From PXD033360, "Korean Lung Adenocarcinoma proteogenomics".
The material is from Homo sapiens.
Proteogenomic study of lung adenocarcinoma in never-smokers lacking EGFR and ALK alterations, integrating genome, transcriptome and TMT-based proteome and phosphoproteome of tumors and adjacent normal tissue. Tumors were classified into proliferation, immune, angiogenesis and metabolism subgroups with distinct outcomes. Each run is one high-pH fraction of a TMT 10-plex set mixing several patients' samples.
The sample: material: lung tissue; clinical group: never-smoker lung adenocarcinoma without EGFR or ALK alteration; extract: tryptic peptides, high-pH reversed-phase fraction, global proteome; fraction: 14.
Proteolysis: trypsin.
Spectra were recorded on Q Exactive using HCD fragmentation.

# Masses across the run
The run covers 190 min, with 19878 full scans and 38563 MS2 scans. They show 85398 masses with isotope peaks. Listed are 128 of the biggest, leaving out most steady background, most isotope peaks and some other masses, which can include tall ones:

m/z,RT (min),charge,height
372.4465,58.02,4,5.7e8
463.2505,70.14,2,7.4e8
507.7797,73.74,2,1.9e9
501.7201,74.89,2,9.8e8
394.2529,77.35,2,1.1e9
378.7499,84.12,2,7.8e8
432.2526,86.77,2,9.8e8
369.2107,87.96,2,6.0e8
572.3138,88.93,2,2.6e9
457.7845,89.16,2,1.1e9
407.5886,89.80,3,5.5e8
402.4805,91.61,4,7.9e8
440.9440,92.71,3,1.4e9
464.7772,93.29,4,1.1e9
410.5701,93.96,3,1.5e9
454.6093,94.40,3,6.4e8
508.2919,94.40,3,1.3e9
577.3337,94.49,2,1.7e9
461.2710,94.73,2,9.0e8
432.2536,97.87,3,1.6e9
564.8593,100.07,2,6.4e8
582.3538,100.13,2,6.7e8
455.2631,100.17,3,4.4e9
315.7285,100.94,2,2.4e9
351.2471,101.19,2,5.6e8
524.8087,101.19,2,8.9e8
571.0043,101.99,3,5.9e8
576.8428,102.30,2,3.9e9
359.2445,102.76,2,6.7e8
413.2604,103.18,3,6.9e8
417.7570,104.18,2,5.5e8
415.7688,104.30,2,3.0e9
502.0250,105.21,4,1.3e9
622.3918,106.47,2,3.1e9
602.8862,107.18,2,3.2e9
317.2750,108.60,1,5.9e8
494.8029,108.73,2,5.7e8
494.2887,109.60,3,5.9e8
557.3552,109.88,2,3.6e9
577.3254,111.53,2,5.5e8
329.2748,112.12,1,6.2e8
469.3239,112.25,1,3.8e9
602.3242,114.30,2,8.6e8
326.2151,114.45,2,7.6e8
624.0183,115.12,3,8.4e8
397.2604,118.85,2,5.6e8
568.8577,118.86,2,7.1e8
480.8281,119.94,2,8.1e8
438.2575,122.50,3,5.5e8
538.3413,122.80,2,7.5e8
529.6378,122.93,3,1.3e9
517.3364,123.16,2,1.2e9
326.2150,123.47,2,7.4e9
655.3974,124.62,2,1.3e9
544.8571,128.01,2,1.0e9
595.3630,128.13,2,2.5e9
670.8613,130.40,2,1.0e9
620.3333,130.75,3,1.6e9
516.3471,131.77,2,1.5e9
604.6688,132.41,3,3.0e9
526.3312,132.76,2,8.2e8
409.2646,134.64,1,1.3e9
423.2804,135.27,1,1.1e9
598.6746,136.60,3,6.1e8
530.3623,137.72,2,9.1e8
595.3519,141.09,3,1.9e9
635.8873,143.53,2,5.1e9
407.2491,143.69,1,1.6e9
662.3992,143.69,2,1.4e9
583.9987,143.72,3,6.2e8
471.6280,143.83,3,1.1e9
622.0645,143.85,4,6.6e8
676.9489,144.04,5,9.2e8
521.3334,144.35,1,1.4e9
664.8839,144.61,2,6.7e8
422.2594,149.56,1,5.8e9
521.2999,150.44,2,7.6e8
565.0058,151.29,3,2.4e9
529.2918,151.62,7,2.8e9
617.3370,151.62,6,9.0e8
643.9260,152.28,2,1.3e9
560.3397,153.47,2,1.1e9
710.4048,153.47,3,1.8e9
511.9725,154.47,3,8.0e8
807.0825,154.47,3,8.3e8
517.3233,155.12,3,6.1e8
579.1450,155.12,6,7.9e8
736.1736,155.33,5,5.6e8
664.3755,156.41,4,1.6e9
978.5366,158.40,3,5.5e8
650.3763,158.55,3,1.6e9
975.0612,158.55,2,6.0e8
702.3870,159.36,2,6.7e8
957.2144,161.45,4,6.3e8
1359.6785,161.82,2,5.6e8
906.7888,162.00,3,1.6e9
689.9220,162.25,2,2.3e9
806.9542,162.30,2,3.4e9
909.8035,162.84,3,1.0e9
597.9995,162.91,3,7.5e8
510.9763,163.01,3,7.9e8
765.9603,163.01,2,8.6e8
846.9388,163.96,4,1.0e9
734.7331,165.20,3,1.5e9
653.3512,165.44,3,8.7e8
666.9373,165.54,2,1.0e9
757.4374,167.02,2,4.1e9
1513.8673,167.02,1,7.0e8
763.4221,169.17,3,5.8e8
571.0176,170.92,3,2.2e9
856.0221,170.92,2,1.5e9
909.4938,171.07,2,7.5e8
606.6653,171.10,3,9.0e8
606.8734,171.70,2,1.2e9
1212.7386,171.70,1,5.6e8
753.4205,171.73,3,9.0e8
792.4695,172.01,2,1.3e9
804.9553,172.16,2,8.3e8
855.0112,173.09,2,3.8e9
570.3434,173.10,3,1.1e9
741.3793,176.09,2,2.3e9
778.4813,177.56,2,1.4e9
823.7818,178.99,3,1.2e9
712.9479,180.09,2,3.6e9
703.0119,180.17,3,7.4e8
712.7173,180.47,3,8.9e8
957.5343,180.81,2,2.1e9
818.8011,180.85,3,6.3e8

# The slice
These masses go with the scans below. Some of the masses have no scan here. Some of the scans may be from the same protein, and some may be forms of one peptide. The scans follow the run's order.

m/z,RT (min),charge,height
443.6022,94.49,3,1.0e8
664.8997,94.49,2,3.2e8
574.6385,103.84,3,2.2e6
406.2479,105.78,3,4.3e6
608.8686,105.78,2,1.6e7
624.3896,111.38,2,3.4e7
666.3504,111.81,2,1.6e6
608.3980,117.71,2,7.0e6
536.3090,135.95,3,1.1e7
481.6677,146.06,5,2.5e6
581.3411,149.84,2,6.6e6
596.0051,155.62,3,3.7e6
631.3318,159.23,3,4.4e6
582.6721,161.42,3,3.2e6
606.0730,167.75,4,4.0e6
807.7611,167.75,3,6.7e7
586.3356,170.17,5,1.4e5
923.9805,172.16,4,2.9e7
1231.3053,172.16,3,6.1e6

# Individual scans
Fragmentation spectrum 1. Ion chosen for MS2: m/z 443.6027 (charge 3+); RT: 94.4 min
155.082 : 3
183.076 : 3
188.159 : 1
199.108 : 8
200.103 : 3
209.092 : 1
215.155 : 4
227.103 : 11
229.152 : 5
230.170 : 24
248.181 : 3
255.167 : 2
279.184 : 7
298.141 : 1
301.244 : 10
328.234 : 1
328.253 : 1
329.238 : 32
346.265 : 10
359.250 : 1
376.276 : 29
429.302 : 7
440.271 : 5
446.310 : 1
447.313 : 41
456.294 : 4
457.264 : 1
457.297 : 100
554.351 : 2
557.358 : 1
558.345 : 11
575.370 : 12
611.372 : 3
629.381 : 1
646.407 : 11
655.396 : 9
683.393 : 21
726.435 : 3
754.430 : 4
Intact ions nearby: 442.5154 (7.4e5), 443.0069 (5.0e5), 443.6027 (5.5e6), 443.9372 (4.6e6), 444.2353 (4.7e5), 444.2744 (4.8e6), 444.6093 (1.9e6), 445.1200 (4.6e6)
Fragment annotation: 376.276: y1 +K(+229.16), 447.313: y2 +A, 575.370: y3 +Q, 646.407: y4 +A, 329.238: b1 +(+229.16)-V, 457.297: b2 +Q, 554.351: b3 +P, 683.393: b4 +E, 754.430: b5 +A, 359.250: y1-NH3, 557.358: y3-H2O, 558.345: y3-NH3, 629.381: y4-NH3, 440.271: b2-NH3, 301.244: a1, 429.302: a2, 655.396: a4, 726.435: a5, 199.108: int PE-CO, 200.103: int AQ, 209.092: int PE-H2O, 227.103: int PE, 298.141: int PEA, 230.170: tag ion
Peptide: (+229.16)-VQPEAQAK(+229.16)
Chance of being right: 0.99
Protein: Proteasome activator complex subunit 1 (PSME1, Q06323)

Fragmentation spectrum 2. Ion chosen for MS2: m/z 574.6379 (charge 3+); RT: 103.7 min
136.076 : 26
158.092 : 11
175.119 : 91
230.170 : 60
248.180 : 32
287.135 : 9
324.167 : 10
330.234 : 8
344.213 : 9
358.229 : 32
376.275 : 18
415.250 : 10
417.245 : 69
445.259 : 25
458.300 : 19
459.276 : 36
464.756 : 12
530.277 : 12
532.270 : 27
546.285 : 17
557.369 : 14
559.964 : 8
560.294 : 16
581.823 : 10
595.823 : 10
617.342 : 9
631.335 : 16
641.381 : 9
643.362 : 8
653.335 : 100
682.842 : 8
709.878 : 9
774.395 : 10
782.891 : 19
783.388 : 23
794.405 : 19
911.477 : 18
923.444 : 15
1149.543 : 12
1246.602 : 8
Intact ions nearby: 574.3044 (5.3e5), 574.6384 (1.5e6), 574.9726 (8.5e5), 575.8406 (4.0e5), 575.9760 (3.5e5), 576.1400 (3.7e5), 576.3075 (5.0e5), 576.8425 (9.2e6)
Fragment annotation: 175.119: y1 +R, 417.245: y3 +LE, 532.270: y4 +D, 631.335: y5 +V, 794.405: y6 +Y, 923.444: y7 +E, 682.842: y11^2, 358.229: b1 +(+229.16)-Q, 459.276: b2 +T, 643.362: b4 +PS, 464.756: b6^2 +RE, 546.285: b7^2 +Y, 595.823: b8^2 +V, 653.335: b9^2 +D, 709.878: b10^2 +L, 774.395: b11^2 +E, 158.092: y1-NH3, 287.135: y2-NH3, 1149.543: y9-NH3, 1246.602: y10-NH3, 911.477: b6-NH3, 330.234: a1, 136.076: Y immonium, 230.170: tag ion
Peptide: (+229.16)-QTPSREYVDLER
Chance of being right: 0.99
Protein: Core-binding factor subunit beta (CBFB, Q13951)

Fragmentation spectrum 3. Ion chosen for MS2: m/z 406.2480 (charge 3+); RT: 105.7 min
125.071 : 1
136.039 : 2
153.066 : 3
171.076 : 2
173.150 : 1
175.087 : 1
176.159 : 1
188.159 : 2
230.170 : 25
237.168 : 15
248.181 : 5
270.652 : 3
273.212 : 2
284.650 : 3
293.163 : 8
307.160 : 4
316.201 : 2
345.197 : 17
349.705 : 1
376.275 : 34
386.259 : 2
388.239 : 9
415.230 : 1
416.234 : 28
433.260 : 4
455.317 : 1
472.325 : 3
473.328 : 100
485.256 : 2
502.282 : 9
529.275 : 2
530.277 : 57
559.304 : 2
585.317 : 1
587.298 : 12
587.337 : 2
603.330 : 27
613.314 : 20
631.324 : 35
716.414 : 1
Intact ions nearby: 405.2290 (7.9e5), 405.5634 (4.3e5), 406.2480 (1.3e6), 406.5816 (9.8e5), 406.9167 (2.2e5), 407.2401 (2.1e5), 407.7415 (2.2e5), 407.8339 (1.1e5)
Fragment annotation: 376.275: y1 +K(+229.16), 473.328: y2 +P, 237.168: y2^2, 345.197: b1 +(+229.16)-D, 416.234: b2 +A, 530.277: b3 +N, 631.324: b4 +T, 455.317: y2-H2O, 613.314: b4-H2O, 388.239: a2, 502.282: a3, 603.330: a4, 230.170: tag ion
Peptide: (+229.16)-DANTLPK(+229.16)
Chance of being right: 0.99
Protein: Arfaptin-1 (ARFIP1, P53367)

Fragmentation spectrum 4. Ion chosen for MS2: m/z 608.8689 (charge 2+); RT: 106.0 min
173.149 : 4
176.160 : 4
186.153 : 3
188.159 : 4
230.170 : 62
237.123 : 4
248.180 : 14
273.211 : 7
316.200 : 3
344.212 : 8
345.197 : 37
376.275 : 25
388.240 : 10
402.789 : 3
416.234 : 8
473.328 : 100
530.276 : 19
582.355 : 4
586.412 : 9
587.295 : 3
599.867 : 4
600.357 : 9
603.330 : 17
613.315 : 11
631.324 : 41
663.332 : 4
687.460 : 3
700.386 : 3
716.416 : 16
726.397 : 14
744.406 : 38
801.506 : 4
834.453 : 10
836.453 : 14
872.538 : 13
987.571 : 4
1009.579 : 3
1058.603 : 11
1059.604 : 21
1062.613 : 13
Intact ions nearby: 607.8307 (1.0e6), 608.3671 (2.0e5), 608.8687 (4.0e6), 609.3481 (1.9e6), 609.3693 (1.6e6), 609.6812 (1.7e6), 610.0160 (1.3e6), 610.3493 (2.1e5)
Same neutral mass as scan 3, in a different charge state and at about the same time. The peaks in common include that scan's b1, b2, b3, b4, y1 and y2.
Fragment annotation: 376.275: y1 +K(+229.16), 473.328: y2 +P, 586.412: y3 +L, 687.460: y4 +T, 801.506: y5 +N, 872.538: y6 +A, 345.197: b1 +(+229.16)-D, 416.234: b2 +A, 530.276: b3 +N, 631.324: b4 +T, 744.406: b5 +L, 613.315: b4-H2O, 726.397: b5-H2O, 388.240: a2, 603.330: a4, 716.416: a5, 599.867: parent-H2O^2, 600.357: parent-NH3^2, 230.170: tag ion
Peptide: (+229.16)-DANTLPK(+229.16)
Chance of being right: 0.99
Protein: Arfaptin-1 (ARFIP1, P53367)

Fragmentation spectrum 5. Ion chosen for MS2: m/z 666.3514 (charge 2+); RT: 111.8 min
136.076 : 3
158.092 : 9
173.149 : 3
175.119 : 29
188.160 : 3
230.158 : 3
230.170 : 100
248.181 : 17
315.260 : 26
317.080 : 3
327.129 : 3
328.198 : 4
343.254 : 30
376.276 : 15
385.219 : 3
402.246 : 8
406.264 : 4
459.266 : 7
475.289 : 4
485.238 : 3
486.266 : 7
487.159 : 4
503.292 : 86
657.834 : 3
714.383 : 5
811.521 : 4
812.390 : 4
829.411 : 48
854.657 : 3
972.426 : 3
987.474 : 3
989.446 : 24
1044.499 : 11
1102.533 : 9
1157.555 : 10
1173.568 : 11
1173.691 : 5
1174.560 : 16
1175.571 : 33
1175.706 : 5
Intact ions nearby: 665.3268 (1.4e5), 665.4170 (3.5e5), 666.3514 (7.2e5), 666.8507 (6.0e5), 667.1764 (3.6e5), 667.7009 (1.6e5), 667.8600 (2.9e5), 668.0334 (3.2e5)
Fragment annotation: 175.119: y1 +R, 402.246: y4 +GGL, 989.446: y9, 343.254: b1 +(+229.16)-I, 714.383: b4 +C(+57.02)PN, 829.411: b5 +D, 987.474: b7 +TG, 1044.499: b8 +G, 158.092: y1-NH3, 328.198: y3-NH3, 385.219: y4-NH3, 486.266: y5-NH3, 972.426: y9-NH3, 315.260: a1, 475.289: a2, 657.834: parent-NH3^2, 327.129: int PND, 487.159: int C(+57.02)PND, 230.170: tag ion
Peptide: (+229.16)-IC(+57.02)PNDTGGLR
Chance of being right: 0.99
Protein: Semaphorin-3C (SEMA3C, Q99985)

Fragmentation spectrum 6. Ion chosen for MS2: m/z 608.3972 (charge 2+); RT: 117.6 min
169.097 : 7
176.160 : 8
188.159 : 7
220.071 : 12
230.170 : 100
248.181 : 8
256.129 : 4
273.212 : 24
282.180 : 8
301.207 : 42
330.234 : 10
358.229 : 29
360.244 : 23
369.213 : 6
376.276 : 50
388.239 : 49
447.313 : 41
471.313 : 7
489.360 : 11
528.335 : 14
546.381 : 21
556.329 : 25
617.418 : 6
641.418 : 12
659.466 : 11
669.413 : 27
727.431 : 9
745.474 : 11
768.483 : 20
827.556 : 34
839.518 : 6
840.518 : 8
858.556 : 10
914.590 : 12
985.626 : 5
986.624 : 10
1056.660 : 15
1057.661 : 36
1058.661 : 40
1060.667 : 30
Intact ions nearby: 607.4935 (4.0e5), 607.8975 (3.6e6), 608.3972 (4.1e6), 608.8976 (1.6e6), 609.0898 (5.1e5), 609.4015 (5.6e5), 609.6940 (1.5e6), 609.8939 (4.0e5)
Fragment annotation: 376.276: y1 +K(+229.16), 489.360: y2 +L, 617.418: y3 +Q, 745.474: y5 +GA, 858.556: y6 +I, 358.229: b1 +(+229.16)-Q, 471.313: b2 +I, 528.335: b3 +G, 727.431: b5 +AQ, 840.518: b6 +L, 330.234: a1, 230.170: tag ion
Peptide: (+229.16)-QIGAQLK(+229.16)
Chance of being right: 0.85
Other candidates: (+229.16)-QLGLQAK(+229.16) - 0.10
Protein: Uracil phosphoribosyltransferase homolog (UPRT, Q96BW1)
Likely also present: (+229.16)-ASPALVAK(+229.16), 2+, precursor 607.90. Ions: 388.239: b2, 447.313: y2, 546.381: y3, 556.329: b4, 659.466: y4, 669.413: b5, 768.483: b6, 827.556: y6, 839.518: b7, 914.590: y7

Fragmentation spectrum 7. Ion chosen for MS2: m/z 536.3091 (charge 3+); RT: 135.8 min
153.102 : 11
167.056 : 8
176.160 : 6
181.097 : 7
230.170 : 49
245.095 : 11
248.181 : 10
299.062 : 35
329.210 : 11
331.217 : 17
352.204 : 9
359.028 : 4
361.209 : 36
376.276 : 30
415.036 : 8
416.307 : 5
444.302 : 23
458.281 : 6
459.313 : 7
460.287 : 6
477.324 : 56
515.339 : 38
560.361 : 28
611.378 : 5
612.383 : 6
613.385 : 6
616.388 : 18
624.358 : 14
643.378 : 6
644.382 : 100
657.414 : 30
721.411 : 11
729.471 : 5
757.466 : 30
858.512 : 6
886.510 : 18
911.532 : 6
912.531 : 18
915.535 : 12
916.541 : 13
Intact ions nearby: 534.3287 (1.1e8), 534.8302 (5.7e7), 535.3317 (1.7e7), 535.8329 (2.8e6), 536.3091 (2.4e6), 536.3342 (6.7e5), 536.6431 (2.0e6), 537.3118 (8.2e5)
Fragment annotation: 376.276: y1 +K(+229.16), 477.324: y2 +T, 624.358: y3 +M(+15.99), 721.411: y4 +P, 361.209: y4^2, 331.217: b1 +(+229.16)-T, 444.302: b2 +I, 515.339: b3 +A, 644.382: b4 +E, 757.466: b5 +L, 886.510: b6 +E, 459.313: y2-H2O, 560.361: y3-CH4SO, 657.414: y4-CH4SO, 329.210: y4-CH4SO^2, 352.204: y4-H2O^2, 416.307: a2, 616.388: a4, 729.471: a5, 858.512: a6, 245.095: int PM(+15.99), 230.170: tag ion
Peptide: (+229.16)-TIAELEPM(+15.99)TK(+229.16)
Chance of being right: 0.99
Protein: V-set and immunoglobulin domain-containing protein 1 (VSIG1, Q86XK7)

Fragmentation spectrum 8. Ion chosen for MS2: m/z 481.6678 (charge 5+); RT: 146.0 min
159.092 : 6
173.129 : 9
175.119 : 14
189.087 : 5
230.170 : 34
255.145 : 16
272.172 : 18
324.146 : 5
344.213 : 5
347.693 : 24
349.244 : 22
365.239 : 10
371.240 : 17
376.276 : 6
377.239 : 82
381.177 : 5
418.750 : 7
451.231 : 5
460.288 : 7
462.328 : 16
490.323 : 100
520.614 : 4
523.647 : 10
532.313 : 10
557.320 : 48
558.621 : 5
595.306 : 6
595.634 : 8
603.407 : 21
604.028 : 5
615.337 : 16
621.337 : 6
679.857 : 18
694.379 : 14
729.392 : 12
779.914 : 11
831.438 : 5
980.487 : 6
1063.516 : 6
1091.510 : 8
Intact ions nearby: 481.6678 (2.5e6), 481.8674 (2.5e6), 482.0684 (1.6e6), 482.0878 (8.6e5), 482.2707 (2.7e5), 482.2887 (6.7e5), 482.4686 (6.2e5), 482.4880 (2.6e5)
Fragment annotation: 175.119: y1 +R, 272.172: y2 +P, 371.240: y3 +V, 557.320: y4 +W, 694.379: y5 +H, 347.693: y5^2, 831.438: y6 +H, 615.337: y9^2 +LRE, 679.857: y10^2 +E, 729.392: y11^2 +V, 779.914: y12^2 +T, 558.621: y13^3 +D, 377.239: b1 +(+229.16)-F, 490.323: b2 +L, 603.407: b3 +L, 255.145: y2-NH3, 349.244: a1, 462.328: a2, 324.146: int HW, 159.092: W immonium, 230.170: tag ion
Peptide: (+229.16)-FLLQDTVELREHHWVPR
Chance of being right: 0.99
Protein: Eukaryotic translation initiation factor 4 gamma 2 (EIF4G2, P78344)

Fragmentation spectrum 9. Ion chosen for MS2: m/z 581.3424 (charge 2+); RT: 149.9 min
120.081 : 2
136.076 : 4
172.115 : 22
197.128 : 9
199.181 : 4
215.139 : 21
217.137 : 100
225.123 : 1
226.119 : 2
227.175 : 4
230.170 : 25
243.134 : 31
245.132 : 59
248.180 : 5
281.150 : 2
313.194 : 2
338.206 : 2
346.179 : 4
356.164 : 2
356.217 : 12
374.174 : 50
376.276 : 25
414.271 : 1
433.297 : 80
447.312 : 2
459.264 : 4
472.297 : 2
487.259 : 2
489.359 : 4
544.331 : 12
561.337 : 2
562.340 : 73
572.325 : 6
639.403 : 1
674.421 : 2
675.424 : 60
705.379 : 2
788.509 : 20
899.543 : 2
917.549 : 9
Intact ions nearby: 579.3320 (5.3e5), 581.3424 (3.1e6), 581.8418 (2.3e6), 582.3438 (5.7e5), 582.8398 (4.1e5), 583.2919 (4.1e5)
Fragment annotation: 376.276: y1 +K(+229.16), 433.297: y2 +G, 562.340: y3 +E, 675.424: y4 +L, 788.509: y5 +I, 917.549: y6 +E, 245.132: b2 +ML, 374.174: b3 +E, 487.259: b4 +I, 544.331: y3-H2O, 899.543: y6-H2O, 356.164: b3-H2O, 217.137: a2, 346.179: a3, 459.264: a4, 199.181: int IL-CO, 215.139: int LE-CO, 225.123: int LE-H2O, 227.175: int IL, 243.134: int LE, 338.206: int LEI-H2O, 356.217: int LEI, 230.170: tag ion
Peptide: MLEILEGK(+229.16)
Chance of being right: 0.99
Protein: Eukaryotic translation initiation factor 4 gamma 2 (EIF4G2, P78344)

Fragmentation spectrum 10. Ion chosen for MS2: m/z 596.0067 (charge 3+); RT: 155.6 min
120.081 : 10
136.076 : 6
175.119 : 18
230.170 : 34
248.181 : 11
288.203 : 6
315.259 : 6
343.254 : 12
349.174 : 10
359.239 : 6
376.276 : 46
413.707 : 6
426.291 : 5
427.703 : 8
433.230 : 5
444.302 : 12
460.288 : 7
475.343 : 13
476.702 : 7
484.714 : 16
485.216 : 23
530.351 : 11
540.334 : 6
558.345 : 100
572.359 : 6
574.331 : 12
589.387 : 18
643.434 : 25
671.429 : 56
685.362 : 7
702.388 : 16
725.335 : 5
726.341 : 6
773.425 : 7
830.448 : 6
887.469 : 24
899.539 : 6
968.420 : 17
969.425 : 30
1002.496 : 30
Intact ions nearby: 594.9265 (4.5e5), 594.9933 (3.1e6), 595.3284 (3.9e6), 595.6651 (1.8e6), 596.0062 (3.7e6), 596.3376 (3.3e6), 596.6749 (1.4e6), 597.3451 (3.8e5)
Fragment annotation: 175.119: y1 +R, 288.203: y2 +L, 359.239: y3 +A, 460.288: y4 +T, 574.331: y5 +N, 702.388: y6 +Q, 773.425: y7 +A, 830.448: y8 +G, 887.469: y9 +G, 1002.496: y10 +D, 343.254: b1 +(+229.16)-L, 444.302: b2 +T, 558.345: b3 +N, 671.429: b4 +I, 899.539: b6 +LD, 685.362: y6-NH3, 426.291: b2-H2O, 540.334: b3-H2O, 315.259: a1, 530.351: a3, 643.434: a4, 230.170: tag ion
Peptide: (+229.16)-LTNILDGGAQNTALR
Chance of being right: 0.99
Protein: Peroxisomal acyl-coenzyme A oxidase 2 (ACOX2, Q99424)

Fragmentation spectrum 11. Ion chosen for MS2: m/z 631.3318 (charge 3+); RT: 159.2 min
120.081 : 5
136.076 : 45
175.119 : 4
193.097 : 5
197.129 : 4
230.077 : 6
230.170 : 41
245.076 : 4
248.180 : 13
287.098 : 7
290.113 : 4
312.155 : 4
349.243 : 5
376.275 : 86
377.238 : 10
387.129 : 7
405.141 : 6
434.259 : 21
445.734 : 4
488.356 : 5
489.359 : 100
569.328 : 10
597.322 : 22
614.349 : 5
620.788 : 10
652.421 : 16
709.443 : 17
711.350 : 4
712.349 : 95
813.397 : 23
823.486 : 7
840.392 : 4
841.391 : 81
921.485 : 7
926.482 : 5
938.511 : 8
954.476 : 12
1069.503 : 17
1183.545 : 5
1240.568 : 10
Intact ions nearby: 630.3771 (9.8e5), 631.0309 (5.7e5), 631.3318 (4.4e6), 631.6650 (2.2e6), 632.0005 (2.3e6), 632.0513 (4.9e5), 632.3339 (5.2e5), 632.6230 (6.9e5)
Fragment annotation: 376.275: y1 +K(+229.16), 489.359: y2 +L, 652.421: y3 +Y, 709.443: y4 +G, 823.486: y5 +N, 938.511: y6 +D, 377.238: b1 +(+229.16)-F, 434.259: b2 +G, 597.322: b3 +Y, 712.349: b4 +D, 841.391: b5 +E, 954.476: b6 +I, 1069.503: b7 +D, 1183.545: b8 +N, 1240.568: b9 +G, 921.485: y6-NH3, 349.243: a1, 569.328: a3, 813.397: a5, 926.482: a6, 230.077: int DN, 245.076: int DE, 287.098: int DNG, 120.081: F immonium, 136.076: Y immonium, 230.170: tag ion
Peptide: (+229.16)-FGYDEIDNGYLK(+229.16)
Chance of being right: 0.99
Protein: Peroxisomal acyl-coenzyme A oxidase 1 (ACOX1, Q15067)

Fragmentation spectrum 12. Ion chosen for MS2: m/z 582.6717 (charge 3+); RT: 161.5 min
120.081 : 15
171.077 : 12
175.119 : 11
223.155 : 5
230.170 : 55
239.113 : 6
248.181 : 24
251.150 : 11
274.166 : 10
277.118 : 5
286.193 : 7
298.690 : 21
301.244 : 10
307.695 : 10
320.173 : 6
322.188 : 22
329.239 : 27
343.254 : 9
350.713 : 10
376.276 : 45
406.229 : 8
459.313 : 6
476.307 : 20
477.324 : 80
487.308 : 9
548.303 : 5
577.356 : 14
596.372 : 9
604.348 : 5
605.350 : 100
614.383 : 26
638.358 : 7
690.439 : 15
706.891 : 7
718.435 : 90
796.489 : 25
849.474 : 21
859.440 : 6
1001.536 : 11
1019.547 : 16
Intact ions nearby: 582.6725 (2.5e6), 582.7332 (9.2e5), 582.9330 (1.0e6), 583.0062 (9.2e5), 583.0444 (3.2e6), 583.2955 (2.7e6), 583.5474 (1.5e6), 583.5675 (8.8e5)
Fragment annotation: 376.276: y1 +K(+229.16), 477.324: y2 +T, 614.383: y3 +H, 307.695: y3^2, 796.489: y5 +S(-18.01)L, 329.239: b1 +(+229.16)-V, 476.307: b2 +F, 605.350: b3 +E, 718.435: b4 +L, 849.474: b5 +M, 1019.547: b7 +TS(-18.01), 459.313: y2-H2O, 596.372: y3-H2O, 298.690: y3-H2O^2, 1001.536: b7-H2O, 301.244: a1, 577.356: a3, 690.439: a4, 171.077: int TS(-18.01), 223.155: int LH-CO, 239.113: int HT, 251.150: int LH, 277.118: int FE, 320.173: int S(-18.01)LH, 120.081: F immonium, 230.170: tag ion
Peptide: (+229.16)-VFELMTS(-18.01)LHTK(+229.16)
Chance of being right: 0.90
Protein: Proteasome activator complex subunit 1 (PSME1, Q06323)

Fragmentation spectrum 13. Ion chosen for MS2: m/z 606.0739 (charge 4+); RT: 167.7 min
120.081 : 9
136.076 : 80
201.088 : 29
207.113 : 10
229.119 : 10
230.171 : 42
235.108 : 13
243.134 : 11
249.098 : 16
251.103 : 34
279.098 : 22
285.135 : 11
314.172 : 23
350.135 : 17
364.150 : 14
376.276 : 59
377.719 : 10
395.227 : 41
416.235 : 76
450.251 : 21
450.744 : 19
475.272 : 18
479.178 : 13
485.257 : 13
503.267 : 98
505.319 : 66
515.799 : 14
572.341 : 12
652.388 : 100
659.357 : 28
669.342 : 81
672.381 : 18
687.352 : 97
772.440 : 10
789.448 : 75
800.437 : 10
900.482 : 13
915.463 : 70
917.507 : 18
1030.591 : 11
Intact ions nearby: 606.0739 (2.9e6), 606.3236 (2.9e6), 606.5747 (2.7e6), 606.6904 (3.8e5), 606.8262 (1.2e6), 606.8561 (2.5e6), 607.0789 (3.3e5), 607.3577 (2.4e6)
Fragment annotation: 376.276: y1 +K(+229.16), 505.319: y2 +E, 652.388: y3 +F, 789.448: y4 +H, 395.227: y4^2, 917.507: y5 +Q, 1030.591: y6 +L, 515.799: y6^2, 572.341: y7^2 +L, 672.381: y9^2 +AE, 416.235: b2 +(+229.16)-AD, 503.267: b3 +S, 687.352: b5 +PS, 800.437: b6 +I, 915.463: b7 +D, 900.482: y5-NH3, 450.251: y5-H2O^2, 450.744: y5-NH3^2, 485.257: b3-H2O, 475.272: a3, 659.357: a5, 772.440: a6, 201.088: int AE, 207.113: int YA-CO, 229.119: int ID, 235.108: int YA, 243.134: int EL, 251.103: int DY-CO, 279.098: int DY, 285.135: int HF, 314.172: int AEL, 350.135: int DYA, 364.150: int YAE, 479.178: int DYAE, 120.081: F immonium, 136.076: Y immonium, 230.171: tag ion
Peptide: (+229.16)-ADSPSIDYAELLQHFEK(+229.16)
Chance of being right: 0.99
Protein: Protein VAC14 homolog (VAC14, Q08AM6)

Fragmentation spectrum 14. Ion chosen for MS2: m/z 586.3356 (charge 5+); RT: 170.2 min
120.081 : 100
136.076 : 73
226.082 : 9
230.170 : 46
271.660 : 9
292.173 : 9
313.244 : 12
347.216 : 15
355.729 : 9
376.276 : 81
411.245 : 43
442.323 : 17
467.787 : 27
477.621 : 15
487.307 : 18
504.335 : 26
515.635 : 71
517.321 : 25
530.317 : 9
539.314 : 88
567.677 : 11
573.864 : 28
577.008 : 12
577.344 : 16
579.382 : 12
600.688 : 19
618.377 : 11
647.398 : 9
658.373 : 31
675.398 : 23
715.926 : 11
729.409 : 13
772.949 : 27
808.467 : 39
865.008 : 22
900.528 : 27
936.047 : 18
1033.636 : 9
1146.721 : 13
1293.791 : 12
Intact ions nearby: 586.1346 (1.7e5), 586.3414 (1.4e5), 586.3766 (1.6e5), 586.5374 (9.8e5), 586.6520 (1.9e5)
Fragment annotation: 376.276: y1 +K(+229.16), 504.335: y2 +Q, 618.377: y3 +N, 675.398: y4 +G, 442.323: b2 +(+229.16)-VL, 579.382: b3 +H, 347.216: b4^2 +N, 411.245: b5^2 +Q, 467.787: b6^2 +L, 1033.636: b7 +V, 517.321: b7^2, 1146.721: b8 +L, 573.864: b8^2, 1293.791: b9 +F, 647.398: b9^2, 715.926: b10^2 +H, 477.621: b10^3, 772.949: b11^2 +N, 515.635: b11^3, 808.467: b12^2 +A, 539.314: b12^3, 865.008: b13^2 +I, 577.008: b13^3, 900.528: b14^2 +A, 600.688: b14^3, 936.047: b15^2 +A, 487.307: y2-NH3, 658.373: y4-NH3, 729.409: y5-NH3, 120.081: F immonium, 136.076: Y immonium, 230.170: tag ion, 577.344: b13^3 iso1
Peptide: (+229.16)-VLHNQLVLFHNAIAAYFAGNQK(+229.16) isolated at M+1
Chance of being right: 0.99
Protein: Arfaptin-1 (ARFIP1, P53367)

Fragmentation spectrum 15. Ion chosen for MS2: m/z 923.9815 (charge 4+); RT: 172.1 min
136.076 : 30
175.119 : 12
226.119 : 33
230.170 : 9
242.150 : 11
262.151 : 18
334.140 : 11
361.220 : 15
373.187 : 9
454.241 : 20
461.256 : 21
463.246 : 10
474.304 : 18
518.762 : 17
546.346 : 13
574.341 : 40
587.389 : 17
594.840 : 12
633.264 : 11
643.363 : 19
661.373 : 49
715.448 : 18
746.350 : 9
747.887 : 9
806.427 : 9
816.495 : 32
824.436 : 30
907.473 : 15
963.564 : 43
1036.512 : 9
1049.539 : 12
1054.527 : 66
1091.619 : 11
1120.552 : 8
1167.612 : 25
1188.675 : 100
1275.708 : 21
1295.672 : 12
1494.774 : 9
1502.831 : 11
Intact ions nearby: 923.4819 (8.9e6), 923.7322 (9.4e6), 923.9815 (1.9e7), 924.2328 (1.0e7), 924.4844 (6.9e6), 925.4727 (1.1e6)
Fragment annotation: 175.119: y1 +R, 262.151: y2 +S, 361.220: y3 +V, 474.304: y4 +L, 587.389: y5 +L, 715.448: y6 +Q, 816.495: y7 +T, 963.564: y8 +F, 1091.619: y9 +Q, 1188.675: y10 +P, 594.840: y10^2, 1275.708: y11 +S, 1502.831: y13 +NL, 461.256: b3 +(+229.16)-SGS, 574.341: b4 +I, 661.373: b5 +S, 824.436: b6 +Y, 1054.527: b8 +TE, 1167.612: b9 +L, 1295.672: b10 +Q, 1494.774: b12 +QA, 643.363: b5-H2O, 806.427: b6-H2O, 907.473: b7-H2O, 1036.512: b8-H2O, 546.346: a4, 226.119: int PQ, 242.150: int LQ, 373.187: int PQF, 136.076: Y immonium, 230.170: tag ion
Peptide: (+229.16)-SGSISYTELQQALSQM(+15.99)GYNLSPQFTQLLVSR isolated at M+1
Chance of being right: 0.98
Protein: Peflin (PEF1, Q9UBV8)

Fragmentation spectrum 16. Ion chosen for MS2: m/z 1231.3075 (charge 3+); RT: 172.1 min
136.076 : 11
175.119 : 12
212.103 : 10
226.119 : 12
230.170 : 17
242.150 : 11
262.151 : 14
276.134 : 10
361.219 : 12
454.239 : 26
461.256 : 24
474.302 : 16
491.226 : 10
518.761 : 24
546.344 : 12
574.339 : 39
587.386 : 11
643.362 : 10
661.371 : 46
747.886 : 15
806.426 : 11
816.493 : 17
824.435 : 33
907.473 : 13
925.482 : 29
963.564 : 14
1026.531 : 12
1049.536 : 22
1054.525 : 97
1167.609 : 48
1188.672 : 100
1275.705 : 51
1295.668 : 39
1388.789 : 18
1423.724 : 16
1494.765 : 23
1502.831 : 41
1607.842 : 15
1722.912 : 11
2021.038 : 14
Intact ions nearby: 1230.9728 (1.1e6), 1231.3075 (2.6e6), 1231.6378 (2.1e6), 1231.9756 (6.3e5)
Fragment annotation: 175.119: y1 +R, 262.151: y2 +S, 361.219: y3 +V, 474.302: y4 +L, 587.386: y5 +L, 816.493: y7 +TQ, 963.564: y8 +F, 1188.672: y10 +PQ, 1275.705: y11 +S, 1388.789: y12 +L, 1502.831: y13 +N, 1722.912: y15 +GY, 461.256: b3 +(+229.16)-SGS, 574.339: b4 +I, 661.371: b5 +S, 824.435: b6 +Y, 925.482: b7 +T, 1054.525: b8 +E, 1167.609: b9 +L, 1295.668: b10 +Q, 1423.724: b11 +Q, 1494.765: b12 +A, 1607.842: b13 +L, 2021.038: y18-CH4SO, 643.362: b5-H2O, 806.426: b6-H2O, 907.473: b7-H2O, 546.344: a4, 1026.531: a8, 226.119: int PQ, 242.150: int LQ, 276.134: int QF, 136.076: Y immonium, 230.170: tag ion
Peptide: (+229.16)-SGSISYTELQQALSQM(+15.99)GYNLSPQFTQLLVSR
Chance of being right: 0.90
Protein: Peflin (PEF1, Q9UBV8)

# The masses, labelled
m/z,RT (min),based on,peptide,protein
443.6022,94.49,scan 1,(+229.16)-VQPEAQAK(+229.16),PSME1
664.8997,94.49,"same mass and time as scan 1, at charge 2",(+229.16)-VQPEAQAK(+229.16),PSME1
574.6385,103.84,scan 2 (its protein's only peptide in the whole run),(+229.16)-QTPSREYVDLER,CBFB (rests on one peptide)
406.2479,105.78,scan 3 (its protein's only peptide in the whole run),(+229.16)-DANTLPK(+229.16),ARFIP1 (rests on one peptide)
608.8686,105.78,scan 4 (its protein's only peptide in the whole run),(+229.16)-DANTLPK(+229.16),ARFIP1 (rests on one peptide)
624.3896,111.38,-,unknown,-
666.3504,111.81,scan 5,(+229.16)-IC(+57.02)PNDTGGLR,SEMA3C
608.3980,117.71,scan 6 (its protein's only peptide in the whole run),(+229.16)-QIGAQLK(+229.16),UPRT (rests on one peptide)
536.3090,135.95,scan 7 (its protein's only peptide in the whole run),(+229.16)-TIAELEPM(+15.99)TK(+229.16),VSIG1 (rests on one peptide)
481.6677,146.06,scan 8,(+229.16)-FLLQDTVELREHHWVPR,EIF4G2
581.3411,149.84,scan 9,MLEILEGK(+229.16),EIF4G2
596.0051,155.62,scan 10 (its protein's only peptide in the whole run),(+229.16)-LTNILDGGAQNTALR,ACOX2 (rests on one peptide)
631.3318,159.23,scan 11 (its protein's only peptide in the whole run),(+229.16)-FGYDEIDNGYLK(+229.16),ACOX1 (rests on one peptide)
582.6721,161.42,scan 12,(+229.16)-VFELMTS(-18.01)LHTK(+229.16),PSME1
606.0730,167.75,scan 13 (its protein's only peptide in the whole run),(+229.16)-ADSPSIDYAELLQHFEK(+229.16),VAC14 (rests on one peptide)
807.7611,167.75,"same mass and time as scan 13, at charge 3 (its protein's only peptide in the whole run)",(+229.16)-ADSPSIDYAELLQHFEK(+229.16),VAC14 (rests on one peptide)
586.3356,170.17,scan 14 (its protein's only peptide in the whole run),(+229.16)-VLHNQLVLFHNAIAAYFAGNQK(+229.16) isolated at M+1,ARFIP1 (rests on one peptide)
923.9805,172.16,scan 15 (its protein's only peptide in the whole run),(+229.16)-SGSISYTELQQALSQM(+15.99)GYNLSPQFTQLLVSR isolated at M+1,PEF1 (rests on one peptide)
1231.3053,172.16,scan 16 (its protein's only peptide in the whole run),(+229.16)-SGSISYTELQQALSQM(+15.99)GYNLSPQFTQLLVSR,PEF1 (rests on one peptide)

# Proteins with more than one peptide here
- Scans 1 and 12: 2 peptides of Proteasome activator complex subunit 1 (PSME1, Q06323). These scans cover residues 6-13 and 156-166 of its 249 residues.
- Scans 3, 4 and 14: 2 peptides of Arfaptin-1 (ARFIP1, P53367). These scans cover residues 283-289 and 325-346 of its 373 residues.
- Scans 8 and 9: 2 peptides of Eukaryotic translation initiation factor 4 gamma 2 (EIF4G2, P78344). These scans cover residues 296-312 and 715-722 of its 907 residues.